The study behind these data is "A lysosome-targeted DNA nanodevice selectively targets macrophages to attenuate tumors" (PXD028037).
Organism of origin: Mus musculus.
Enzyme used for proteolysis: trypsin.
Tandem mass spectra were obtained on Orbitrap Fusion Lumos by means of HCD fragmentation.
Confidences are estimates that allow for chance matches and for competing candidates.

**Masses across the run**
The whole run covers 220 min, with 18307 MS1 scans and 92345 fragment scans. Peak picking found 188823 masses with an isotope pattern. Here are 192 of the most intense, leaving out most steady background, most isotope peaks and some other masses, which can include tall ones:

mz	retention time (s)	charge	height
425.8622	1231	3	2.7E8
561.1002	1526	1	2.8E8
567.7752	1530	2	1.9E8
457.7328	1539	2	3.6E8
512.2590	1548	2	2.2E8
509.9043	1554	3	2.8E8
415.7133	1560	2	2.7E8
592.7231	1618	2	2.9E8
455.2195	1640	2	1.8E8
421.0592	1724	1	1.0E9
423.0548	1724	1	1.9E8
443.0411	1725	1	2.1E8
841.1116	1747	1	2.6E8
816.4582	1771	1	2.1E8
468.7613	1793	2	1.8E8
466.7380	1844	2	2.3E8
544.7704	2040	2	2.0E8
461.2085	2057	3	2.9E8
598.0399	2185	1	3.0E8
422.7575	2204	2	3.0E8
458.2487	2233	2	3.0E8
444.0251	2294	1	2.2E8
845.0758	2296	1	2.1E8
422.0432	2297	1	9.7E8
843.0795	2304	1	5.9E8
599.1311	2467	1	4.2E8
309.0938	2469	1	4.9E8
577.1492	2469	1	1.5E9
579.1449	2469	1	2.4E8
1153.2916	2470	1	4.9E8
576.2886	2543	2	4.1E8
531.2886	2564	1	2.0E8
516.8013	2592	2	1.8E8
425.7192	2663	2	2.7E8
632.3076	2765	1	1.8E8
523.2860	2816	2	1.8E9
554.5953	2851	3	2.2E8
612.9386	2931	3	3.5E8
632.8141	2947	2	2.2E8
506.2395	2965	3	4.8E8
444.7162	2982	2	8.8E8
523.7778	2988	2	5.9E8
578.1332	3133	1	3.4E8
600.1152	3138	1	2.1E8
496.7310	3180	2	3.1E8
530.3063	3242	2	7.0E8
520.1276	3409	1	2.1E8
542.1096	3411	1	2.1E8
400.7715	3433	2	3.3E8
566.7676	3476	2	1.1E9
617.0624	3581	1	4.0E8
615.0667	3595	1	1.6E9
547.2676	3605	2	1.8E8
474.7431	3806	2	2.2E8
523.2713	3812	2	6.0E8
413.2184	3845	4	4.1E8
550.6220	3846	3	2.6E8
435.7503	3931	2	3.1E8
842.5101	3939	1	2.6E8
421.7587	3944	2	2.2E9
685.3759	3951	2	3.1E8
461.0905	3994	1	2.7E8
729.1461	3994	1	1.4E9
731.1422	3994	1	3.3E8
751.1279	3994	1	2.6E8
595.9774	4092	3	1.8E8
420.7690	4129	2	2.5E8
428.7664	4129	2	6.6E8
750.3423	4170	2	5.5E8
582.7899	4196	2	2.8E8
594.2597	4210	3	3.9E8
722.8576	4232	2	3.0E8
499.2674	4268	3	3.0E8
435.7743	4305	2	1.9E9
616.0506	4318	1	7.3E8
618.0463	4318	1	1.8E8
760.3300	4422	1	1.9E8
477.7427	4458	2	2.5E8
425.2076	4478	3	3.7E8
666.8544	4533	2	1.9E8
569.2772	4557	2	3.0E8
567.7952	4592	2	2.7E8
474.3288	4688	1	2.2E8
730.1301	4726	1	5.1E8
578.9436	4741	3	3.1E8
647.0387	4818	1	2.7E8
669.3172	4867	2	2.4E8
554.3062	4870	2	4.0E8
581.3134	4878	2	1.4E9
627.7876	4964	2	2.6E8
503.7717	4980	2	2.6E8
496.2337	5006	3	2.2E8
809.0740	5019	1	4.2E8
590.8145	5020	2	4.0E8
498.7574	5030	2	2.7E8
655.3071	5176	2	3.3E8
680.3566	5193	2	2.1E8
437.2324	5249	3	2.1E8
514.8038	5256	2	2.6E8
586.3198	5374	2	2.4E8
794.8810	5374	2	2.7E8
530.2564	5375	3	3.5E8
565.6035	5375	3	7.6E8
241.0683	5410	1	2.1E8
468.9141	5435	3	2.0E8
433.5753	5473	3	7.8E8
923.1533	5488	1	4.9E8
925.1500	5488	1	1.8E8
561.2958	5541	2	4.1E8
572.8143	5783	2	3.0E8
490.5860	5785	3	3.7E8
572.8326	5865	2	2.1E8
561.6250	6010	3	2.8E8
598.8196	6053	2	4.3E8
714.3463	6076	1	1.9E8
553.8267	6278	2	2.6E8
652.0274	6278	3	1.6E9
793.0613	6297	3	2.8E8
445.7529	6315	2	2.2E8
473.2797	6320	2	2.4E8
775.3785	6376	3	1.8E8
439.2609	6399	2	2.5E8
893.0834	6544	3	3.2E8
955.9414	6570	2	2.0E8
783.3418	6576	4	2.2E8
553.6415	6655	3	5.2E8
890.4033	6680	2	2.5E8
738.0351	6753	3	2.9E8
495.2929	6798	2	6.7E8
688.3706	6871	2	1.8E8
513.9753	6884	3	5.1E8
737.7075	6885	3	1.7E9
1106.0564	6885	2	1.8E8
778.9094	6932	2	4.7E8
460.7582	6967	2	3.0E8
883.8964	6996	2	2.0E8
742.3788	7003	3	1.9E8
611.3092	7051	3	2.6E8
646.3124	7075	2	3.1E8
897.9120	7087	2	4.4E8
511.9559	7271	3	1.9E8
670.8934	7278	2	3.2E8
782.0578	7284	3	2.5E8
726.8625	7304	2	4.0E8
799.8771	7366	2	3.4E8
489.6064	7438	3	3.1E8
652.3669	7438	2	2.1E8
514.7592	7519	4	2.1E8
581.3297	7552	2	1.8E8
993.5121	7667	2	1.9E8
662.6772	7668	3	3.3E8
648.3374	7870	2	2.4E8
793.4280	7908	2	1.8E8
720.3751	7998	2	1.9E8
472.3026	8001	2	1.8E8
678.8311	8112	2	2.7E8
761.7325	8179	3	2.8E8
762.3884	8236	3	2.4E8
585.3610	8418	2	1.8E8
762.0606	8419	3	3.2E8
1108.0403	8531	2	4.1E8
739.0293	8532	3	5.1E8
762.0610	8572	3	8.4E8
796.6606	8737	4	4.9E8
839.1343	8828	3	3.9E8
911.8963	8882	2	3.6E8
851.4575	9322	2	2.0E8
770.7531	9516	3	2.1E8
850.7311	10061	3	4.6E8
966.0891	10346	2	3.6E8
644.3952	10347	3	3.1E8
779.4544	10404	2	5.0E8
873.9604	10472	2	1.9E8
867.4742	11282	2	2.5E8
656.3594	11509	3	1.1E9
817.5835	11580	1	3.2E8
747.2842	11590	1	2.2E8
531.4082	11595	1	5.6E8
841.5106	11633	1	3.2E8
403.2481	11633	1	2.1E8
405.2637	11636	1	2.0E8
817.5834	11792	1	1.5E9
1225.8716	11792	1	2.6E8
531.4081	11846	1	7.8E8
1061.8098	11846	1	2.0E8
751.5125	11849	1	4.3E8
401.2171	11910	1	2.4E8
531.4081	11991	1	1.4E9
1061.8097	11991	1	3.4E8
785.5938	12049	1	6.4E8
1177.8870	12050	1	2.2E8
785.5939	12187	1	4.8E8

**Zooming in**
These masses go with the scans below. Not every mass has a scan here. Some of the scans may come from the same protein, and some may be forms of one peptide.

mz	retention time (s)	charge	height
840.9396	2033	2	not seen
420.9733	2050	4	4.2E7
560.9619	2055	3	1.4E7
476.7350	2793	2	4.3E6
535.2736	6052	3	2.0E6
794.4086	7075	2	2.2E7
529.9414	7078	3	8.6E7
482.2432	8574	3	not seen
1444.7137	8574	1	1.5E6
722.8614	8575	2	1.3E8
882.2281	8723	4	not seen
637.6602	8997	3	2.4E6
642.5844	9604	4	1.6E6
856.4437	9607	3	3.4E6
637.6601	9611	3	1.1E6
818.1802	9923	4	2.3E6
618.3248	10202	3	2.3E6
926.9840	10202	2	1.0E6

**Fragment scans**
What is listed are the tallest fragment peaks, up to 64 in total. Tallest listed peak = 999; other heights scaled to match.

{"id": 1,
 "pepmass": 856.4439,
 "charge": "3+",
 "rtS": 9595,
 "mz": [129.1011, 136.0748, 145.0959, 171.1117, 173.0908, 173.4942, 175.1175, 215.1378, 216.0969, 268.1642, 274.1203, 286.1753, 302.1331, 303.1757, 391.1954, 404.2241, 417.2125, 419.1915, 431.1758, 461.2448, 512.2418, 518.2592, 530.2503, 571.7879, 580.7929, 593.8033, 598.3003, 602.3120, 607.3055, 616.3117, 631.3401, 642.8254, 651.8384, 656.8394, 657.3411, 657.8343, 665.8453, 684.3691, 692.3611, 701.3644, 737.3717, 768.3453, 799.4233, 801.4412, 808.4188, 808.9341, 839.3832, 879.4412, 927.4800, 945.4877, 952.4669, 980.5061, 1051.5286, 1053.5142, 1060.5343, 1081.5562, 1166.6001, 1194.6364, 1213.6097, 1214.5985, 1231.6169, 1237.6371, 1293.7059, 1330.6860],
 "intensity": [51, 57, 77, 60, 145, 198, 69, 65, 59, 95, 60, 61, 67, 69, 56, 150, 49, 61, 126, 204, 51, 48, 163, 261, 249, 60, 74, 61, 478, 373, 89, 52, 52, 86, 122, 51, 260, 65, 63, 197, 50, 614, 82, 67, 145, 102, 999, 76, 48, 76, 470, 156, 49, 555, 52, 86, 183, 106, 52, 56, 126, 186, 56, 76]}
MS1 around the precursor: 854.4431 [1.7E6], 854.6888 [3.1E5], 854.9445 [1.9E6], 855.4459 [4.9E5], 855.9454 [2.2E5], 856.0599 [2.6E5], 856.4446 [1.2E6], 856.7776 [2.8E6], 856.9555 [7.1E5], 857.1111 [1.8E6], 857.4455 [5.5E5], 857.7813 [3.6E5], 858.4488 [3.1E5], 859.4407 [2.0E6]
Proposed sequence: TAEEVKSTVNTAVALTLAC(+57.02)FGTQR [99%]
Protein: Arginase-1 (Arg1, Q61176)
Peak labels: {"145.0959": "a2", "171.1117": "internal AV", "173.0908": "b2", "175.1175": "y1", "215.1378": "internal LT", "216.0969": "internal NT", "268.1642": "internal ALT-H2O", "286.1753": "internal ALT", "302.1331": "b3", "303.1757": "y2", "404.2241": "y3", "431.1758": "b4", "461.2448": "y4", "518.2592": "y9-H2O^2", "530.2503": "b5", "571.7879": "b11-H2O^2", "580.7929": "b11^2", "607.3055": "b12-H2O^2", "616.3117": "b12^2", "656.8394": "b13-H2O^2", "657.3411": "b13-H2O^2 iso1", "665.8453": "b13^2", "692.3611": "b14-H2O^2", "701.3644": "b14^2", "768.3453": "y6", "799.4233": "b16-H2O^2", "839.3832": "y7", "927.4800": "b9-H2O", "945.4877": "b9", "952.4669": "y8", "980.5061": "b19^2", "1053.5142": "y9", "1166.6001": "y10", "1213.6097": "b12-H2O", "1214.5985": "b12-NH3", "1231.6169": "b12", "1237.6371": "y11", "1330.6860": "b13"}
Probably mixed in: TPGYVITPYTMDLLK [z=2] - b4 419.1915, b6 631.3401, y9 1081.5562, y10 1194.6364, y11 1293.7059

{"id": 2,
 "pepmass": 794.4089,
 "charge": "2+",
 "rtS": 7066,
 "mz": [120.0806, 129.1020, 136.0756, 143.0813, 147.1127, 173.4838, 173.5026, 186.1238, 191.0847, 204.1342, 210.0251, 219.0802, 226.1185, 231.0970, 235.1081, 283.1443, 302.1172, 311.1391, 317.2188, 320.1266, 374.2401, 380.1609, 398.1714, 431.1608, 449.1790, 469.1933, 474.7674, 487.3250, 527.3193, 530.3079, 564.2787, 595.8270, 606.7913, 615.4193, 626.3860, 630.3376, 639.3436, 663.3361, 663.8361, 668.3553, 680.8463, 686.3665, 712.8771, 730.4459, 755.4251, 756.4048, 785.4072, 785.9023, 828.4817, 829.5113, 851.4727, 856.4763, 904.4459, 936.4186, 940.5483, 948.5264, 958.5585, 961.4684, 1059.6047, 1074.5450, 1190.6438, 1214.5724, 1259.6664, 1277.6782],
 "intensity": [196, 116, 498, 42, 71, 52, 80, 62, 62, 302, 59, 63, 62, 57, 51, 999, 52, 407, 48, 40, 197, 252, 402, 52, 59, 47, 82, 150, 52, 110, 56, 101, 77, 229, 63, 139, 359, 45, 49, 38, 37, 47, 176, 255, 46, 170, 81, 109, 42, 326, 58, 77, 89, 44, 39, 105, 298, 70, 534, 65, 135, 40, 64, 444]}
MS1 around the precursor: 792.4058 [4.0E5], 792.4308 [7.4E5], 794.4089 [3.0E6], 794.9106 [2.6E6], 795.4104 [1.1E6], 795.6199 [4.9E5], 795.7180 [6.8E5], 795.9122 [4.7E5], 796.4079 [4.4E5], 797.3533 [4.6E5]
Proposed sequence: YFSMTEVDKLGIGK [99%]
Protein: Arginase-1 (Arg1, Q61176)
Peak labels: {"120.0806": "F immonium", "129.1020": "y1-H2O", "136.0756": "Y immonium", "147.1127": "y1", "186.1238": "y2-H2O", "191.0847": "internal SM-CO", "204.1342": "y2", "219.0802": "internal SM", "231.0970": "internal TE", "235.1081": "internal FS", "283.1443": "a2", "302.1172": "internal SMT-H2O", "311.1391": "b2", "317.2188": "y3", "320.1266": "internal SMT", "374.2401": "y4", "380.1609": "b3-H2O", "398.1714": "b3", "487.3250": "y5", "530.3079": "y10^2", "595.8270": "y11^2", "615.4193": "y6", "630.3376": "y12-H2O^2", "639.3436": "y12^2", "712.8771": "y13^2", "730.4459": "y7", "785.4072": "precursor-H2O^2", "785.9023": "precursor-NH3^2", "829.5113": "y8", "940.5483": "y9-H2O", "958.5585": "y9", "1059.6047": "y10", "1190.6438": "y11", "1214.5724": "b10", "1259.6664": "y12-H2O", "1277.6782": "y12"}

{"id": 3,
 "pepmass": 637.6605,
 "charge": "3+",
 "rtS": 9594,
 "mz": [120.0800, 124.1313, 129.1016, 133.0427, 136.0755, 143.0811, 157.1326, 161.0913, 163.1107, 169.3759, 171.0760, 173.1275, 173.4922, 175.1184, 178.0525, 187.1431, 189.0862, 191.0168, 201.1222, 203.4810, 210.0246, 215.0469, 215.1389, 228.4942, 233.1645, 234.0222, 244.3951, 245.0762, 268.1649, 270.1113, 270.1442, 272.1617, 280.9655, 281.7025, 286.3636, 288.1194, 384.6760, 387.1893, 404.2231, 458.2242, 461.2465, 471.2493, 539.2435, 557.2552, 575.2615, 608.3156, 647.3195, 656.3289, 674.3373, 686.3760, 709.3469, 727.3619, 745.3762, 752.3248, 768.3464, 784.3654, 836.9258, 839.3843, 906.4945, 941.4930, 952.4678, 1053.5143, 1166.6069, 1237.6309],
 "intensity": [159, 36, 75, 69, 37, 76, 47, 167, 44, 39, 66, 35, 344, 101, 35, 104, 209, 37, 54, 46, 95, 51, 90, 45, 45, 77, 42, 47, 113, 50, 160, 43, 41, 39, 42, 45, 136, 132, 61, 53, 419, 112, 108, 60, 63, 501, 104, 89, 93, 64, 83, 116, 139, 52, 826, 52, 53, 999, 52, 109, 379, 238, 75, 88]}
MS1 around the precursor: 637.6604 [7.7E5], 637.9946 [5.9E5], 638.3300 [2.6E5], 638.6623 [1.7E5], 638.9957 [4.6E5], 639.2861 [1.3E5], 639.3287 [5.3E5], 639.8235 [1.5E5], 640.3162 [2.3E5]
Against scan 1, this peptide measures about 656.35 Da lighter. Shared peaks include scan 1's y3, y4, y6, y7, y8, y9, y10 and y11. Shifted by that mass: scan 1's b12 to 575.2615 (b6 here), b13 to 674.3373 (b7 here).
Proposed sequence: STVN(+0.98)TAVALTLAC(+57.02)FGTQR [95%]
Protein: Arginase-1 (Arg1, Q61176)
Peak labels: {"120.0800": "F immonium", "133.0427": "C(cam) immonium", "161.0913": "a2", "171.0760": "b2-H2O", "173.1275": "internal TV-CO", "175.1184": "y1", "187.1431": "internal LT-CO", "189.0862": "b2", "201.1222": "internal TV", "215.1389": "internal LT", "270.1442": "b3-H2O", "272.1617": "internal TAV", "288.1194": "internal N(+0.98)TA", "384.6760": "y6^2", "387.1893": "internal VN(+0.98)TA", "404.2231": "y3", "461.2465": "y4", "557.2552": "b6-H2O", "575.2615": "b6", "608.3156": "y5", "656.3289": "b7-H2O", "674.3373": "b7", "727.3619": "b8-H2O", "745.3762": "b8", "768.3464": "y6", "839.3843": "y7", "941.4930": "b10-H2O", "952.4678": "y8", "1053.5143": "y9", "1166.6069": "y10", "1237.6309": "y11"}

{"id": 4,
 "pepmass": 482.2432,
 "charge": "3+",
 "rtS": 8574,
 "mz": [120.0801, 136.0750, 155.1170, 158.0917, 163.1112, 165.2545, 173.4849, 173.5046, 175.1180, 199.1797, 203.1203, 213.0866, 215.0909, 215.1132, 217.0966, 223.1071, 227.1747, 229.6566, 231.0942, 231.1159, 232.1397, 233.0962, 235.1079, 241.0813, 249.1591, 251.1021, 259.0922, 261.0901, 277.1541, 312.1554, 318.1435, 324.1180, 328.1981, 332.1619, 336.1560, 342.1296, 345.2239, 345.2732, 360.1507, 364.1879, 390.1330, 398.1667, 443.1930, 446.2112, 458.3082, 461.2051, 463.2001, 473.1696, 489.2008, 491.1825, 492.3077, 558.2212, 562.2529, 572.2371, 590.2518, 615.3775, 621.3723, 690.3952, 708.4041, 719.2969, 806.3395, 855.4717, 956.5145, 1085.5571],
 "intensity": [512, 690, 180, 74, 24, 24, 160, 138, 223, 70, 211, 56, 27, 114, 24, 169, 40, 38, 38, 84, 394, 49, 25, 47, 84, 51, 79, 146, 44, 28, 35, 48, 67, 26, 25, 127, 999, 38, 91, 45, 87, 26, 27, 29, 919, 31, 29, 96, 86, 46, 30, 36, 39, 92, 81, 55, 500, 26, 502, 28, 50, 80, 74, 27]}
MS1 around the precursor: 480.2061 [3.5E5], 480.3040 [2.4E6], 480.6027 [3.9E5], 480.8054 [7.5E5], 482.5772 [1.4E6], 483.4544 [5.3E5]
Proposed sequence: VMEETFSYLLGR [99%]
Protein: Arginase-1 (Arg1, Q61176)
Peak labels: {"120.0801": "F immonium", "136.0750": "Y immonium", "158.0917": "y1-NH3", "175.1180": "y1", "199.1797": "internal LL-CO", "203.1203": "a2", "215.1132": "y2-NH3", "217.0966": "internal FS-H2O", "223.1071": "internal SY-CO", "227.1747": "internal LL", "229.6566": "y4^2", "231.1159": "b2", "232.1397": "y2", "233.0962": "internal ME-CO", "235.1079": "internal FS", "241.0813": "internal EE-H2O", "249.1591": "internal YL-CO", "251.1021": "internal SY", "259.0922": "internal EE", "261.0901": "internal ME", "277.1541": "internal YL", "318.1435": "internal TFS-H2O", "328.1981": "y3-NH3", "332.1619": "a3", "336.1560": "internal TFS", "345.2239": "y3", "364.1879": "internal SYL", "390.1330": "internal MEE", "458.3082": "y4", "461.2051": "a4", "489.2008": "b4", "491.1825": "internal MEET", "562.2529": "a5", "572.2371": "b5-H2O", "590.2518": "b5", "621.3723": "y5", "690.3952": "y6-H2O", "708.4041": "y6", "719.2969": "b6-H2O", "806.3395": "b7-H2O", "855.4717": "y7", "956.5145": "y8", "1085.5571": "y9"}

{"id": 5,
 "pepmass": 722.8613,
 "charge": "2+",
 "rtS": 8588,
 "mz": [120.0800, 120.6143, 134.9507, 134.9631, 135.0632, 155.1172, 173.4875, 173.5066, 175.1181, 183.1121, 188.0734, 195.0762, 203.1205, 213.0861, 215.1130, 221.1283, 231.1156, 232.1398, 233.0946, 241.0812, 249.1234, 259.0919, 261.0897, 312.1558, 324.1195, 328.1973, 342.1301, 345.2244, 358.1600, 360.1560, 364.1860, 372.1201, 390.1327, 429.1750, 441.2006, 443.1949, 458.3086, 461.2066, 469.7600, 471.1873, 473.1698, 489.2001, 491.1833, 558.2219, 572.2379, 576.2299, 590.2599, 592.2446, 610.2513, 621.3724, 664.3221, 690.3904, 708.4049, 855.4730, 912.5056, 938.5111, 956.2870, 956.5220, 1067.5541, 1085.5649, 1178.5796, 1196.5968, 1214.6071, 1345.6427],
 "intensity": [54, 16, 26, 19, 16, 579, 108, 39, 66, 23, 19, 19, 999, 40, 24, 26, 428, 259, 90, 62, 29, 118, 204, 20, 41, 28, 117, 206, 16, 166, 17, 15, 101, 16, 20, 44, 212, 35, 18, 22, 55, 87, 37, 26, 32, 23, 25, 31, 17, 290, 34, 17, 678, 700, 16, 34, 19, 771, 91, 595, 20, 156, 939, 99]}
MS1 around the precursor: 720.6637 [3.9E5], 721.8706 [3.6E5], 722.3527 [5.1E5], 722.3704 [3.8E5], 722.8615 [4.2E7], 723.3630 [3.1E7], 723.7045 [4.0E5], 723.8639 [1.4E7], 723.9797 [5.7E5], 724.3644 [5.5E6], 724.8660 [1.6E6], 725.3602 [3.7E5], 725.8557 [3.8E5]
The same neutral mass as scan 4, at another charge and at about the same time. The peaks in common include that scan's y2, y3, y4, y5, y6, y7, y8 and y9.
Proposed sequence: VMEETFSYLLGR [99%]
Protein: Arginase-1 (Arg1, Q61176)
Peak labels: {"120.0800": "F immonium", "175.1181": "y1", "203.1205": "a2", "215.1130": "y2-NH3", "221.1283": "internal TF-CO", "231.1156": "b2", "232.1398": "y2", "233.0946": "internal ME-CO", "241.0812": "internal EE-H2O", "249.1234": "internal TF", "259.0919": "internal EE", "261.0897": "internal ME", "328.1973": "y3-NH3", "345.2244": "y3", "360.1560": "b3", "364.1860": "internal SYL", "372.1201": "internal MEE-H2O", "390.1327": "internal MEE", "458.3086": "y4", "461.2066": "a4", "469.7600": "y8-H2O^2", "471.1873": "b4-H2O", "489.2001": "b4", "491.1833": "internal MEET", "572.2379": "b5-H2O", "621.3724": "y5", "664.3221": "y11-H2O^2", "690.3904": "y6-H2O", "708.4049": "y6", "855.4730": "y7", "938.5111": "y8-H2O", "956.5220": "y8", "1067.5541": "y9-H2O", "1085.5649": "y9", "1196.5968": "y10-H2O", "1214.6071": "y10", "1345.6427": "y11"}

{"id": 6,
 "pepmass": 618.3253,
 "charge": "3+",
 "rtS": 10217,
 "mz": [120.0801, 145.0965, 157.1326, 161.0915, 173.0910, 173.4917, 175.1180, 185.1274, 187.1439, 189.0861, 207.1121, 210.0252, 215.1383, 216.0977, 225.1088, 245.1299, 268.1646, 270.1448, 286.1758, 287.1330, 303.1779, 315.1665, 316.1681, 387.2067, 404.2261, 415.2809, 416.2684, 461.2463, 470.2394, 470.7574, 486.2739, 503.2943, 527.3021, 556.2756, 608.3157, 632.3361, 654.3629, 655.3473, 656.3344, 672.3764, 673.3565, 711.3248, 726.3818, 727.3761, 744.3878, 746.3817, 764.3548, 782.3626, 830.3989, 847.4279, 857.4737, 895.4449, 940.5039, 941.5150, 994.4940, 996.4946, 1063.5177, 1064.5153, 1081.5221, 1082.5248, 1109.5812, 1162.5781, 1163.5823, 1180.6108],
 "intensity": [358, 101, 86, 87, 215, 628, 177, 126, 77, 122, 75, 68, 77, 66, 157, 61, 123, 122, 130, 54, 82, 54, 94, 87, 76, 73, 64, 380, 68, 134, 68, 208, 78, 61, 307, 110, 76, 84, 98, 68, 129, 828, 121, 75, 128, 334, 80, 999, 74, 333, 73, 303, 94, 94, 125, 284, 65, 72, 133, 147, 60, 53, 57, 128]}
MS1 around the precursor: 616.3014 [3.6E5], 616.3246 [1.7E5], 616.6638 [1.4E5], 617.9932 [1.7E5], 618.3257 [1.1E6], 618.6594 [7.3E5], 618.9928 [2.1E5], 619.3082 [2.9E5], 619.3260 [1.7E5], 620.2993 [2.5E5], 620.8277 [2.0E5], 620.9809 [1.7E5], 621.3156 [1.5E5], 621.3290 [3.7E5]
Relative to scan 3, the neutral mass is about 58.01 Da lighter. Recurring here: scan 3's b2, y1, y3, y4 and y5.
Proposed sequence: STVNTAVALTLACFGTQR [99%]
Protein: Arginase-1 (Arg1, Q61176)
Peak labels: {"120.0801": "F immonium", "145.0965": "internal TA-CO", "157.1326": "internal AL-CO", "161.0915": "a2", "173.0910": "internal TA", "175.1180": "y1", "185.1274": "internal AL", "187.1439": "internal LT-CO", "189.0861": "b2", "215.1383": "internal LT", "216.0977": "internal NT", "268.1646": "internal ALT-H2O", "270.1448": "b3-H2O", "286.1758": "internal ALT", "287.1330": "internal NTA", "303.1779": "y2", "315.1665": "internal TVN", "404.2261": "y3", "461.2463": "y4", "556.2756": "b6-H2O", "608.3157": "y5", "655.3473": "b7-H2O", "673.3565": "b7", "711.3248": "y6", "726.3818": "y14^2", "744.3878": "b8", "764.3548": "y7-H2O", "782.3626": "y7", "857.4737": "b9", "895.4449": "y8", "940.5039": "b10-H2O", "941.5150": "b10-H2O iso1", "996.4946": "y9", "1109.5812": "y10", "1163.5823": "y11-NH3", "1180.6108": "y11"}

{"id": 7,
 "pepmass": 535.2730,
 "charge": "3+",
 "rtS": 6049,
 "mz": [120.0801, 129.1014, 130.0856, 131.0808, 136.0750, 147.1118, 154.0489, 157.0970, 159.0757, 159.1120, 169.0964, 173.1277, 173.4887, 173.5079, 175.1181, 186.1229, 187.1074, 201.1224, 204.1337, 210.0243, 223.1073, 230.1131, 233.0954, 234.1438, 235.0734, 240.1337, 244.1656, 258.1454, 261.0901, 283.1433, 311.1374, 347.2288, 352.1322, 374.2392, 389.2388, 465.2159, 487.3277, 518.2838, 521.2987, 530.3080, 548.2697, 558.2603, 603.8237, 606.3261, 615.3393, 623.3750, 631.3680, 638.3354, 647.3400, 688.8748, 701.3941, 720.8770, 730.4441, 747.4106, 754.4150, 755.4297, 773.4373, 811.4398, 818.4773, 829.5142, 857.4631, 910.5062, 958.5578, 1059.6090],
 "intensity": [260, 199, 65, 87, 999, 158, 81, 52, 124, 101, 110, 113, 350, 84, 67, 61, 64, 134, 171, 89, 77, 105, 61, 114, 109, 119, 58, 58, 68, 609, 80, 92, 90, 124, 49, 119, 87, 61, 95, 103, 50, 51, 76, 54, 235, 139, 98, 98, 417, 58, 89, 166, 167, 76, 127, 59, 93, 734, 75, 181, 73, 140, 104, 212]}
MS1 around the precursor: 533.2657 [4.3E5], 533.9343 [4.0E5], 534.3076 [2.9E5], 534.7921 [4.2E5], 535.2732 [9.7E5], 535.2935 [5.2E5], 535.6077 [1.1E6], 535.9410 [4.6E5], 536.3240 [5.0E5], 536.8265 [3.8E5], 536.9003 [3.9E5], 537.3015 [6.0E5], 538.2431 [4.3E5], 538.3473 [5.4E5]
Against scan 2, the neutral mass is about 15.99 Da heavier. The peaks in common include that scan's y2, y4, y5, y7, y8, y9, y10 and y10^2. Moved by the same mass, divided by the ion's charge: scan 2's y11^2 to 603.8237, y12^2 to 647.3400, y13^2 to 720.8770.
Proposed sequence: YFSM(+15.99)TEVDKLGIGK [99%]
Protein: Arginase-1 (Arg1, Q61176)
Peak labels: {"120.0801": "F immonium", "129.1014": "y1-H2O", "130.0856": "y1-NH3", "136.0750": "Y immonium", "147.1118": "y1", "159.1120": "y3^2", "186.1229": "y2-H2O", "187.1074": "y2-NH3", "204.1337": "y2", "235.0734": "internal SM(+15.99)", "244.1656": "y5^2", "283.1433": "a2", "311.1374": "b2", "374.2392": "y4", "487.3277": "y5", "521.2987": "y10-H2O^2", "530.3080": "y10^2", "603.8237": "y11^2", "615.3393": "y12-CH4SO^2", "638.3354": "y12-H2O^2", "647.3400": "y12^2", "688.8748": "y13-CH4SO^2", "720.8770": "y13^2", "730.4441": "y7", "829.5142": "y8", "958.5578": "y9", "1059.6090": "y10"}
Probably mixed in: ASVGMYLISK [z=2] - b2 159.0757, y2 234.1438, b3 258.1454, y3 347.2288, y5 623.3750, y6 754.4150, y7 811.4398, y8 910.5062

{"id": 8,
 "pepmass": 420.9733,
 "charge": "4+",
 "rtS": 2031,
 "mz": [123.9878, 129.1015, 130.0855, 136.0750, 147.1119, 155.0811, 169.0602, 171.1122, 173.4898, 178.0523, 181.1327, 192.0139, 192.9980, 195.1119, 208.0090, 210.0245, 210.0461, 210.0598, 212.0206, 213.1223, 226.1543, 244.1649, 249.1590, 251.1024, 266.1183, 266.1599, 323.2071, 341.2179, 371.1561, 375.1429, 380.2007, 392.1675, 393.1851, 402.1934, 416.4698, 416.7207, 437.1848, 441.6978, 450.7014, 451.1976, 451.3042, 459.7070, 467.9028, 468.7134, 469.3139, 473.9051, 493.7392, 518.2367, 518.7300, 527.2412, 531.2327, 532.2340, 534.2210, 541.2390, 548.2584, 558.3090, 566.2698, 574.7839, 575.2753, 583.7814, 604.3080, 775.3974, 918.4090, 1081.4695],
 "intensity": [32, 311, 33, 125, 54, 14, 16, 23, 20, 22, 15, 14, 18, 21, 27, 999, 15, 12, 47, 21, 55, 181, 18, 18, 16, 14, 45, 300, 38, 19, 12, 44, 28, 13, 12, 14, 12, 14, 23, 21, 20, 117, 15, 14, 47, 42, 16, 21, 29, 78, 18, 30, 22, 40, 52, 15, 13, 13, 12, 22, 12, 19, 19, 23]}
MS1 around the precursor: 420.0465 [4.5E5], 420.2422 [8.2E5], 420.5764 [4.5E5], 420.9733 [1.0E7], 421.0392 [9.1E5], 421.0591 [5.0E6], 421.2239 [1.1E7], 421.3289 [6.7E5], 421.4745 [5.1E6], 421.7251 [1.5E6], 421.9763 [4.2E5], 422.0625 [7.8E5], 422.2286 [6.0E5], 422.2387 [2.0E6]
Proposed sequence: EGNHKPGTDYLKPPK [90%]
Protein: Arginase-1 (Arg1, Q61176)
Peak labels: {"129.1015": "y1-H2O", "130.0855": "y1-NH3", "136.0750": "Y immonium", "147.1119": "y1", "169.0602": "b2-H2O", "171.1122": "y3^2", "226.1543": "y2-H2O", "244.1649": "y2", "249.1590": "y6^3", "323.2071": "y3-H2O", "341.2179": "y3", "371.1561": "internal PGTD", "402.1934": "b8-H2O^2", "416.4698": "precursor-H2O^4", "416.7207": "precursor-NH3^4", "451.3042": "y4-H2O", "459.7070": "b9-H2O^2", "468.7134": "b9^2", "469.3139": "y4", "534.2210": "internal PGTDY", "541.2390": "b10-H2O^2", "548.2584": "b5-H2O", "558.3090": "y10^2", "566.2698": "b5", "918.4090": "b9-H2O", "1081.4695": "b10-H2O"}

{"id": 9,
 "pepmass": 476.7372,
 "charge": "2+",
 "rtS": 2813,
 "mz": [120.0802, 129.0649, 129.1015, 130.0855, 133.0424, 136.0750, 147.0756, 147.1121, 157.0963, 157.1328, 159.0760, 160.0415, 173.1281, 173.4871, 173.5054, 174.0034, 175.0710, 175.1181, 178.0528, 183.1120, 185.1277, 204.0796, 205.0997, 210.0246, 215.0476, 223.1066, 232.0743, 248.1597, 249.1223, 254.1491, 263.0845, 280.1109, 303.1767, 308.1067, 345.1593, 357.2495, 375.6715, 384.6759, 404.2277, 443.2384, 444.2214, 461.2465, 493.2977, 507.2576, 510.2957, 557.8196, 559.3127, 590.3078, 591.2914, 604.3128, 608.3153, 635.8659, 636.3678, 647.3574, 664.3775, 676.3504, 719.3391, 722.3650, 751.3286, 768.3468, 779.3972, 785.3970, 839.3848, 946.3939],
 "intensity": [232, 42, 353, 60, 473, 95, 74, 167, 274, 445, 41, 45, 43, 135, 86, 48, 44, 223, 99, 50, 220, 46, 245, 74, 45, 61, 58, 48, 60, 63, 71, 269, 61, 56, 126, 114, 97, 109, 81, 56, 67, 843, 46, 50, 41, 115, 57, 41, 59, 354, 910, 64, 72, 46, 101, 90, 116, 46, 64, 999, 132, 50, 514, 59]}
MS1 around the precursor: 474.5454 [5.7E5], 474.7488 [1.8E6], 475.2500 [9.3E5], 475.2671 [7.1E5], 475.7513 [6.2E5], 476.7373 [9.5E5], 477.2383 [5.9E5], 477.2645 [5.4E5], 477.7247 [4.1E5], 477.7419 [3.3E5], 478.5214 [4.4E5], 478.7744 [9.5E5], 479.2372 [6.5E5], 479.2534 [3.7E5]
Relative to scan 6, this peptide measures about 900.49 Da lighter. Shared peaks include that scan's y1, y2, y3, y4 and y5.
Proposed sequence: LAC(+57.02)FGTQR [99%]
Protein: Arginase-1 (Arg1, Q61176)
Peak labels: {"120.0802": "F immonium", "133.0424": "C(cam) immonium", "157.1328": "a2", "159.0760": "internal GT", "175.1181": "y1", "185.1277": "b2", "204.0796": "internal AC(+57.02)-CO", "232.0743": "internal AC(+57.02)", "280.1109": "internal C(+57.02)F-CO", "303.1767": "y2", "308.1067": "internal C(+57.02)F", "345.1593": "b3", "375.6715": "y6-H2O^2", "384.6759": "y6^2", "404.2277": "y3", "443.2384": "y4-H2O", "444.2214": "y4-NH3", "461.2465": "y4", "590.3078": "y5-H2O", "591.2914": "y5-NH3", "608.3153": "y5", "751.3286": "y6-NH3", "768.3468": "y6", "839.3848": "y7"}

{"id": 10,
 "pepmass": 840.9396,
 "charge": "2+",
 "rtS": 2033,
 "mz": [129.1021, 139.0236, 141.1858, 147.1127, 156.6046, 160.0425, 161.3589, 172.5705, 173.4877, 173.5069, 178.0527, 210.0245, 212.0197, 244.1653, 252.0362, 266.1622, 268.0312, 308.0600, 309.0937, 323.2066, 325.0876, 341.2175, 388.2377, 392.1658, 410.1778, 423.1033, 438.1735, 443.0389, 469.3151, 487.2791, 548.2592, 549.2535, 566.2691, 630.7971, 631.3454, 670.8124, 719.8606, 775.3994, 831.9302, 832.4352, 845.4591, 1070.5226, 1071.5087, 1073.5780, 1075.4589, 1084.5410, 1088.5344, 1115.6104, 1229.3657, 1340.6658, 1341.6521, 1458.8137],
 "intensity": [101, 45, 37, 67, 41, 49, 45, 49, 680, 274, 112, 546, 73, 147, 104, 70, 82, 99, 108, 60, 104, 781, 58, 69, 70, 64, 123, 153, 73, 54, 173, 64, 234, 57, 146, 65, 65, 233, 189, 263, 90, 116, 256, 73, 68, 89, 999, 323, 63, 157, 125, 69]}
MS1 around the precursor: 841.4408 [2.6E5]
Same neutral mass as scan 8, in a different charge state and at about the same time. The peaks in common include scan 8's b5, y1, y2, y3 and y4.
Proposed sequence: EGNHKPGTDYLKPPK [90%]
Protein: Arginase-1 (Arg1, Q61176)
Peak labels: {"129.1021": "y1-H2O", "147.1127": "y1", "244.1653": "y2", "323.2066": "y3-H2O", "341.2175": "y3", "410.1778": "a4", "438.1735": "b4", "469.3151": "y4", "548.2592": "b5-H2O", "566.2691": "b5", "831.9302": "precursor-H2O^2", "832.4352": "precursor-NH3^2", "1115.6104": "y10", "1340.6658": "b12"}

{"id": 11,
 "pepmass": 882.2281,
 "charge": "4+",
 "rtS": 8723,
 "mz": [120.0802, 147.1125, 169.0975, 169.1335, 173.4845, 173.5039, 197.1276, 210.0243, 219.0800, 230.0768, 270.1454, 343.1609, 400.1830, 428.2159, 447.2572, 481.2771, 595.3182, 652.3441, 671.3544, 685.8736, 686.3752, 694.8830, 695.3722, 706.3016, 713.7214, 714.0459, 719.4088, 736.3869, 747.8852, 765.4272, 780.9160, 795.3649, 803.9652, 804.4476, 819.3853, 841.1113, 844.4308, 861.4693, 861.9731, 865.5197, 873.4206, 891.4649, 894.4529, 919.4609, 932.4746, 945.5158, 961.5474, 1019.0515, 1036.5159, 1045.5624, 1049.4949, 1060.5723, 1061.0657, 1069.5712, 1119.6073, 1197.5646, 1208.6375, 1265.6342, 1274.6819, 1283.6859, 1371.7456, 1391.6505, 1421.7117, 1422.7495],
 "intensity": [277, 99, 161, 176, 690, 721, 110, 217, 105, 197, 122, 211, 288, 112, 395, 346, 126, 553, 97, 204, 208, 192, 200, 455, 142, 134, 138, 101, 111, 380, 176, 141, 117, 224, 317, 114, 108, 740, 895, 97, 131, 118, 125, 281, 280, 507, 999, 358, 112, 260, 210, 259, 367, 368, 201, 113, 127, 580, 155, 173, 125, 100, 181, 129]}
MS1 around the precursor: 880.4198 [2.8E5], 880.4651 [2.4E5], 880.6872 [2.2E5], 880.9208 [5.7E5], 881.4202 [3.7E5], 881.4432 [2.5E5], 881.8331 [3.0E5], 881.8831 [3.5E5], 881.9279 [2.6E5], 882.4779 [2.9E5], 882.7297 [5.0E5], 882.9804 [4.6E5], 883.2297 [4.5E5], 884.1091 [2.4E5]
Proposed sequence: KKRPIHLSFDVDGLDPAFTPATGTPVLGGLSYR [90%]
Protein: Arginase-1 (Arg1, Q61176)
Peak labels: {"120.0802": "F immonium", "169.0975": "internal PA", "169.1335": "internal PV-CO", "197.1276": "internal PV", "270.1454": "internal TPA", "428.2159": "internal PATGT", "481.2771": "y9^2", "595.3182": "y5", "652.3441": "y6", "685.8736": "y14-H2O^2", "686.3752": "y14-NH3^2", "694.8830": "y14^2", "736.3869": "y15-H2O^2", "765.4272": "y7", "803.9652": "b14^2", "861.4693": "b15^2", "861.9731": "b15^2 iso1", "945.5158": "b17^2", "961.5474": "y9", "1019.0515": "b18^2", "1045.5624": "y21^2", "1060.5723": "b19-H2O^2", "1061.0657": "b19-NH3^2", "1069.5712": "b19^2", "1119.6073": "y11", "1274.6819": "y13-NH3", "1371.7456": "y14-NH3"}
Probably mixed in: NDLGVGYLLLGDNDSAK [z=2] - y1 147.1125, b2 230.0768, b3 343.1609, b4 400.1830, y7 706.3016, y8 819.3853, y9 932.4746, y12 1265.6342

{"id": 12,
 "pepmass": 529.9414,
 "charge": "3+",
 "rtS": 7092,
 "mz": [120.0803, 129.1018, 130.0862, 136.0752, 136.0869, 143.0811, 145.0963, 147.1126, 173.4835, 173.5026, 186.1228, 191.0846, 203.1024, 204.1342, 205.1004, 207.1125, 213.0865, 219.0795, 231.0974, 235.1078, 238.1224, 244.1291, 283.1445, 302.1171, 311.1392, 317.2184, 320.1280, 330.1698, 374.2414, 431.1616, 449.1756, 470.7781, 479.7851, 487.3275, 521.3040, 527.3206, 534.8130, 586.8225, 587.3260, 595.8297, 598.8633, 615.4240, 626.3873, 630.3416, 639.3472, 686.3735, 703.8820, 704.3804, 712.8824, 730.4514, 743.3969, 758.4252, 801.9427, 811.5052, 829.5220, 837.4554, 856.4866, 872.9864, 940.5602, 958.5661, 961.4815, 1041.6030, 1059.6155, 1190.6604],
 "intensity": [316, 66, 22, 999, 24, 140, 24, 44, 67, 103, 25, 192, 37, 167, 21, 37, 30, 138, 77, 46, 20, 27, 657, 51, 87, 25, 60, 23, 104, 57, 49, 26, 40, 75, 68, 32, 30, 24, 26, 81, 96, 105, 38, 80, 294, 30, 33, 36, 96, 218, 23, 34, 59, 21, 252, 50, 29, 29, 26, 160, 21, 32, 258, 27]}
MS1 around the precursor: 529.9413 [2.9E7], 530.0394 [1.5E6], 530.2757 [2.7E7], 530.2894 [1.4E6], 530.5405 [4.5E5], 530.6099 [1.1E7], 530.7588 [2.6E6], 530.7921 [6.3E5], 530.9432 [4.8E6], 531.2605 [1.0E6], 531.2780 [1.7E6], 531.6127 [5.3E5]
The same neutral mass as scan 2, at another charge and at about the same time. The peaks in common include scan 2's y7, y8, y9, y10, y11, y11^2, y12^2 and y13^2.
Proposed sequence: YFSMTEVDKLGIGK [99%]
Protein: Arginase-1 (Arg1, Q61176)
Peak labels: {"120.0803": "F immonium", "129.1018": "y1-H2O", "130.0862": "y1-NH3", "136.0752": "Y immonium", "147.1126": "y1", "191.0846": "internal SM-CO", "203.1024": "internal TE-CO", "204.1342": "y2", "207.1125": "internal FS-CO", "213.0865": "internal TE-H2O", "219.0795": "internal SM", "231.0974": "internal TE", "235.1078": "internal FS", "244.1291": "internal DK", "283.1445": "a2", "302.1171": "internal SMT-H2O", "311.1392": "b2", "317.2184": "y3", "320.1280": "internal SMT", "330.1698": "internal TEV", "374.2414": "y4", "449.1756": "internal SMTE", "470.7781": "y9-H2O^2", "479.7851": "y9^2", "487.3275": "y5", "521.3040": "y10-H2O^2", "586.8225": "y11-H2O^2", "587.3260": "y11-H2O^2 iso1", "595.8297": "y11^2", "615.4240": "y6", "630.3416": "y12-H2O^2", "639.3472": "y12^2", "703.8820": "y13-H2O^2", "704.3804": "y13-H2O^2 iso1", "712.8824": "y13^2", "730.4514": "y7", "811.5052": "y8-H2O", "829.5220": "y8", "940.5602": "y9-H2O", "958.5661": "y9", "1041.6030": "y10-H2O", "1059.6155": "y10", "1190.6604": "y11"}

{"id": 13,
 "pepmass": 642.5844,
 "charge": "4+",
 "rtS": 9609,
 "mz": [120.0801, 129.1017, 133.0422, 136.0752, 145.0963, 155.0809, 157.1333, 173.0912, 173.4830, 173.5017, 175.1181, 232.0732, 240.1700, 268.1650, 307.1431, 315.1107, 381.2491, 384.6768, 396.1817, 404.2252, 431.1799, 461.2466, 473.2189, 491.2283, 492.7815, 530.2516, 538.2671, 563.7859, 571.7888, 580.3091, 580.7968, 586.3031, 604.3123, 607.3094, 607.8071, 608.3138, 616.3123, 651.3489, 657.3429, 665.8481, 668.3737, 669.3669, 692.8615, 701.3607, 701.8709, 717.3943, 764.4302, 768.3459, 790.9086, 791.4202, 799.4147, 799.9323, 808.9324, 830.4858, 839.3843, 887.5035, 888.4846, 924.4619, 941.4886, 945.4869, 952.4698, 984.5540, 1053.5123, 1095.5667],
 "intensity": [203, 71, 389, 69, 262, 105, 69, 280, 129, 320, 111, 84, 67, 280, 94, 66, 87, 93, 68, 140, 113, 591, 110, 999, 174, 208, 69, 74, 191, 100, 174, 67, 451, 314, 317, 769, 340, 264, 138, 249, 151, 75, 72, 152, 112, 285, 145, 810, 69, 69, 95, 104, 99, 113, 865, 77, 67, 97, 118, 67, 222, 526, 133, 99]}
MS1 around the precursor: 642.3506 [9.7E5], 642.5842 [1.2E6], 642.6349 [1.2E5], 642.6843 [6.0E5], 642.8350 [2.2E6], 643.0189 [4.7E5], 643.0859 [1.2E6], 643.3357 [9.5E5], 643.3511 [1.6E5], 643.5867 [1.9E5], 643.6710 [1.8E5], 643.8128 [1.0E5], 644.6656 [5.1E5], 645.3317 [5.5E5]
The same neutral mass as scan 1, at another charge and at about the same time. Recurring here: scan 1's b14^2, y1, y3, y4, y6, y7, y8 and y9.
Proposed sequence: TAEEVKSTVNTAVALTLAC(+57.02)FGTQR [99%]
Protein: Arginase-1 (Arg1, Q61176)
Peak labels: {"120.0801": "F immonium", "133.0422": "C(cam) immonium", "145.0963": "a2", "155.0809": "b2-H2O", "173.0912": "b2", "175.1181": "y1", "232.0732": "internal AC(+57.02)", "384.6768": "y6^2", "404.2252": "y3", "431.1799": "b4", "461.2466": "y4", "530.2516": "b5", "571.7888": "b11-H2O^2", "580.7968": "b11^2", "607.3094": "b12-H2O^2", "607.8071": "b12-NH3^2", "608.3138": "y5", "616.3123": "b12^2", "657.3429": "b13-NH3^2", "665.8481": "b13^2", "692.8615": "b14-NH3^2", "701.3607": "b14^2", "768.3459": "y6", "799.4147": "b16-H2O^2", "839.3843": "y7", "945.4869": "b9", "952.4698": "y8", "1053.5123": "y9"}
Probably mixed in: LGNAGIAALC(+57.02)PGLLLPSC(+57.02)K [z=3] - y2 307.1431, y4 491.2283, y5 604.3123, b8 668.3737, y6 717.3943, y7 830.4858, y8 887.5035, b10 941.4886, y9 984.5540, b12 1095.5667

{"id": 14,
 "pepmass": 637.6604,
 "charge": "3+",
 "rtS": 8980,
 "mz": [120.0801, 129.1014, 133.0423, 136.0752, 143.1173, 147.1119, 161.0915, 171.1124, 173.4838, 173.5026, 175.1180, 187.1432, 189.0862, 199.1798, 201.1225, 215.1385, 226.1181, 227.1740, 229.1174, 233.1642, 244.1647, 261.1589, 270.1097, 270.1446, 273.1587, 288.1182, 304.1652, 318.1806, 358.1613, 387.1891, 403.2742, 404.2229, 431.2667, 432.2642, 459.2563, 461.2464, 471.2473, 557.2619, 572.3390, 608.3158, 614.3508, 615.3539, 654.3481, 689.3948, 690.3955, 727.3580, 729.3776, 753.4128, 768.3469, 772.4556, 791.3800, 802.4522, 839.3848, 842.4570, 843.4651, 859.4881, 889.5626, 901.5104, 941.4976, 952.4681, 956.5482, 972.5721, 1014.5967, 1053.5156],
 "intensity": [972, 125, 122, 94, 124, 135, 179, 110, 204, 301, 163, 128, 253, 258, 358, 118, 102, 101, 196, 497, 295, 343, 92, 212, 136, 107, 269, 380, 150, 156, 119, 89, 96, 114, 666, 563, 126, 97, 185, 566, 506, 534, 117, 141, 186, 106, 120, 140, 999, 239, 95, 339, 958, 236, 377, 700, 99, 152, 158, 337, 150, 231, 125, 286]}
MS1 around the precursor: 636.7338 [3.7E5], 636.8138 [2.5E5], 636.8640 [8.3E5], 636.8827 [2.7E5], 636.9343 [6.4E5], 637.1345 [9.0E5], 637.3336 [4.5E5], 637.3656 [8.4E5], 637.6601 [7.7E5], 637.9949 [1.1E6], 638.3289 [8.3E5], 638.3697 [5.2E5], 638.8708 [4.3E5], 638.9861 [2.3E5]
The same precursor as scan 3, but 10 min earlier. Shared peaks include that scan's y1, y3, y4, y5, y6, y7, y8 and y9.
Proposed sequence: STVN(+0.98)TAVALTLAC(+57.02)FGTQR [95%]
Protein: Arginase-1 (Arg1, Q61176)
Peak labels: {"120.0801": "F immonium", "133.0423": "C(cam) immonium", "161.0915": "a2", "175.1180": "y1", "189.0862": "b2", "270.1097": "internal N(+0.98)TA-H2O", "270.1446": "b3-H2O", "288.1182": "internal N(+0.98)TA", "387.1891": "internal VN(+0.98)TA", "404.2229": "y3", "461.2464": "y4", "557.2619": "b6-H2O", "608.3158": "y5", "727.3580": "b8-H2O", "768.3469": "y6", "839.3848": "y7", "941.4976": "b10-H2O", "952.4681": "y8", "1053.5156": "y9"}

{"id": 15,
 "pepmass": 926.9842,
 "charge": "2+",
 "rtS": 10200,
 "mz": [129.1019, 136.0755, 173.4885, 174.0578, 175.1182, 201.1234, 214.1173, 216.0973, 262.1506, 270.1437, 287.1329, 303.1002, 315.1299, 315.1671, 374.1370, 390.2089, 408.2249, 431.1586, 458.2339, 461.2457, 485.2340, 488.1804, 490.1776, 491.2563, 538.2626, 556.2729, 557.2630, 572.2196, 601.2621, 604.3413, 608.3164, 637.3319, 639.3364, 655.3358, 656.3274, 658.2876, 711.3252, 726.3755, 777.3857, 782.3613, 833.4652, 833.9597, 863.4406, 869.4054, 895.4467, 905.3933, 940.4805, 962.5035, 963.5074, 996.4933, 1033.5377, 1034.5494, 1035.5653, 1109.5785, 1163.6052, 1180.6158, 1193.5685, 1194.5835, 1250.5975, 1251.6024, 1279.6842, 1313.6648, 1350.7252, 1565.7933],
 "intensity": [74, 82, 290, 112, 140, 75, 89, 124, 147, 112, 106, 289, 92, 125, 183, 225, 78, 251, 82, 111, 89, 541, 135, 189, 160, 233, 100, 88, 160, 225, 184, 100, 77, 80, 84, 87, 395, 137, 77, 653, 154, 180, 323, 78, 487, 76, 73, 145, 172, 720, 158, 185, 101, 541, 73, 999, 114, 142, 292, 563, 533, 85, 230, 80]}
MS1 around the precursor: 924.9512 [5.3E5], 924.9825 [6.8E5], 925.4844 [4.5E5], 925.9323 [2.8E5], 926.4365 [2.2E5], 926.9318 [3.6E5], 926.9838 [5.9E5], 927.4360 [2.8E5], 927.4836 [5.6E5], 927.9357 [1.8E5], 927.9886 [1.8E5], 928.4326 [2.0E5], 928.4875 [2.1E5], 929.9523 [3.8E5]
Same neutral mass as scan 6, at another charge and at about the same time. Shared peaks include that scan's y4, y5, y6, y7, y8, y9, y10 and y11.
Proposed sequence: STVNTAVALTLACFGTQR [99%]
Protein: Arginase-1 (Arg1, Q61176)
Peak labels: {"175.1182": "y1", "201.1234": "internal TV", "214.1173": "internal VN", "216.0973": "internal NT", "270.1437": "b3-H2O", "287.1329": "internal NTA", "315.1671": "internal TVN", "461.2457": "y4", "485.2340": "b5-H2O", "556.2729": "b6-H2O", "557.2630": "b6-NH3", "608.3164": "y5", "655.3358": "b7-H2O", "656.3274": "b7-NH3", "711.3252": "y6", "782.3613": "y7", "895.4467": "y8", "996.4933": "y9", "1109.5785": "y10", "1180.6158": "y11", "1279.6842": "y12", "1350.7252": "y13"}

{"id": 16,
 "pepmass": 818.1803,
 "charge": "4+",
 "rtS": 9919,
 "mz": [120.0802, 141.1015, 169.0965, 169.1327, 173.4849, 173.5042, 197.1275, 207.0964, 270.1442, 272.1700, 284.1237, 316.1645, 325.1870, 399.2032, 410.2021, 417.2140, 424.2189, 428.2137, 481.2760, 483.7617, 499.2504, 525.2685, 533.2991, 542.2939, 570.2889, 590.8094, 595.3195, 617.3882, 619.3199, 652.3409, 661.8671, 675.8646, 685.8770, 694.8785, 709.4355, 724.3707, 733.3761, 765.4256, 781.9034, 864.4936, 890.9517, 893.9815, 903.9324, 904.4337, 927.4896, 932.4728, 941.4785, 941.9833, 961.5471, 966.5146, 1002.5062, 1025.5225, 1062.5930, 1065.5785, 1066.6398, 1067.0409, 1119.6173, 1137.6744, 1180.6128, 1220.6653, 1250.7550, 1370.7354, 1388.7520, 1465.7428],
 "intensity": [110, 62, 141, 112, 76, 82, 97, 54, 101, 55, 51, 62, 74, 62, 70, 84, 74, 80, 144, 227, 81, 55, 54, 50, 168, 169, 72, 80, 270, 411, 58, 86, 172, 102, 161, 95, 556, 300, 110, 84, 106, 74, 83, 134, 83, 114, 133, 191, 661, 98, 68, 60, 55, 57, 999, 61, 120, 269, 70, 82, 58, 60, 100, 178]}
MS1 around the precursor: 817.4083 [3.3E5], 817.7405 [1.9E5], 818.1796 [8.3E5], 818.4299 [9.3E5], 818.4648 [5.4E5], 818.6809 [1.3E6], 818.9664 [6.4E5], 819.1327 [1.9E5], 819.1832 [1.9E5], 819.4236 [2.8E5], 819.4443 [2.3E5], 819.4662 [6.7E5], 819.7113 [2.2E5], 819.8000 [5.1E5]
Relative to scan 11, the neutral mass is about 256.19 Da lighter. The peaks in common include that scan's y5, y6, y7, y9, y9^2, y11 and y14^2. Shifted by that mass, divided by the ion's charge: scan 11's b14^2 to 675.8646 (b12^2 here), b15^2 to 733.3761 (b13^2 here), b18^2 to 890.9517 (b16^2 here), b19^2 to 941.4785 (b17^2 here).
Proposed sequence: RPIHLSFDVDGLDPAFTPATGTPVLGGLSYR [99%]
Protein: Arginase-1 (Arg1, Q61176)
Peak labels: {"120.0802": "F immonium", "141.1015": "internal PA-CO", "169.0965": "internal PA", "169.1327": "internal PV-CO", "197.1275": "internal PV", "270.1442": "internal TPA", "284.1237": "internal DPA", "316.1645": "internal PAF", "417.2140": "internal PAFT", "428.2137": "internal PATGT", "481.2760": "y9^2", "483.7617": "b8^2", "525.2685": "internal PATGTP", "533.2991": "b9^2", "590.8094": "b10^2", "595.3195": "y5", "617.3882": "b5", "619.3199": "b11^2", "652.3409": "y6", "675.8646": "b12^2", "685.8770": "y14-H2O^2", "694.8785": "y14^2", "724.3707": "b13-H2O^2", "733.3761": "b13^2", "765.4256": "y7", "781.9034": "b14^2", "864.4936": "y8", "890.9517": "b16^2", "893.9815": "y18-H2O^2", "932.4728": "b17-H2O^2", "941.4785": "b17^2", "941.9833": "b17^2 iso1", "961.5471": "y9", "966.5146": "b8", "1025.5225": "b19^2", "1062.5930": "y10", "1065.5785": "b9", "1067.0409": "b20-H2O^2", "1119.6173": "y11", "1180.6128": "b10", "1220.6653": "y12", "1370.7354": "y14-H2O", "1388.7520": "y14", "1465.7428": "b13"}

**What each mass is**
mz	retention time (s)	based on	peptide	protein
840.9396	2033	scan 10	EGNHKPGTDYLKPPK	Arg1
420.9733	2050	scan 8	EGNHKPGTDYLKPPK	Arg1
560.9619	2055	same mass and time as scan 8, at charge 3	EGNHKPGTDYLKPPK	Arg1
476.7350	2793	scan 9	LAC(+57.02)FGTQR	Arg1
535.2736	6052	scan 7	YFSM(+15.99)TEVDKLGIGK	Arg1
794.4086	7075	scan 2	YFSMTEVDKLGIGK	Arg1
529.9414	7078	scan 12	YFSMTEVDKLGIGK	Arg1
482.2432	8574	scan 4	VMEETFSYLLGR	Arg1
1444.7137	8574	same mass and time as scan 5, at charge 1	VMEETFSYLLGR	Arg1
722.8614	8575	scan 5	VMEETFSYLLGR	Arg1
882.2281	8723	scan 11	KKRPIHLSFDVDGLDPAFTPATGTPVLGGLSYR	Arg1
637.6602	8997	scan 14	STVN(+0.98)TAVALTLAC(+57.02)FGTQR	Arg1
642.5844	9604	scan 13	TAEEVKSTVNTAVALTLAC(+57.02)FGTQR	Arg1
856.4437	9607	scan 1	TAEEVKSTVNTAVALTLAC(+57.02)FGTQR	Arg1
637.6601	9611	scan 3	STVN(+0.98)TAVALTLAC(+57.02)FGTQR	Arg1
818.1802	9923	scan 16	RPIHLSFDVDGLDPAFTPATGTPVLGGLSYR	Arg1
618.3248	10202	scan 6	STVNTAVALTLACFGTQR	Arg1
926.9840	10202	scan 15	STVNTAVALTLACFGTQR	Arg1

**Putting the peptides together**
- Scans 1, 2, 3, 4, 5, 6, 7, 8, 9, 10, 11, 12, 13, 14, 15 and 16: 8 peptides of Arginase-1 (Arg1, Q61176). These scans cover residues 197-255 and 285-323 of its 323 residues.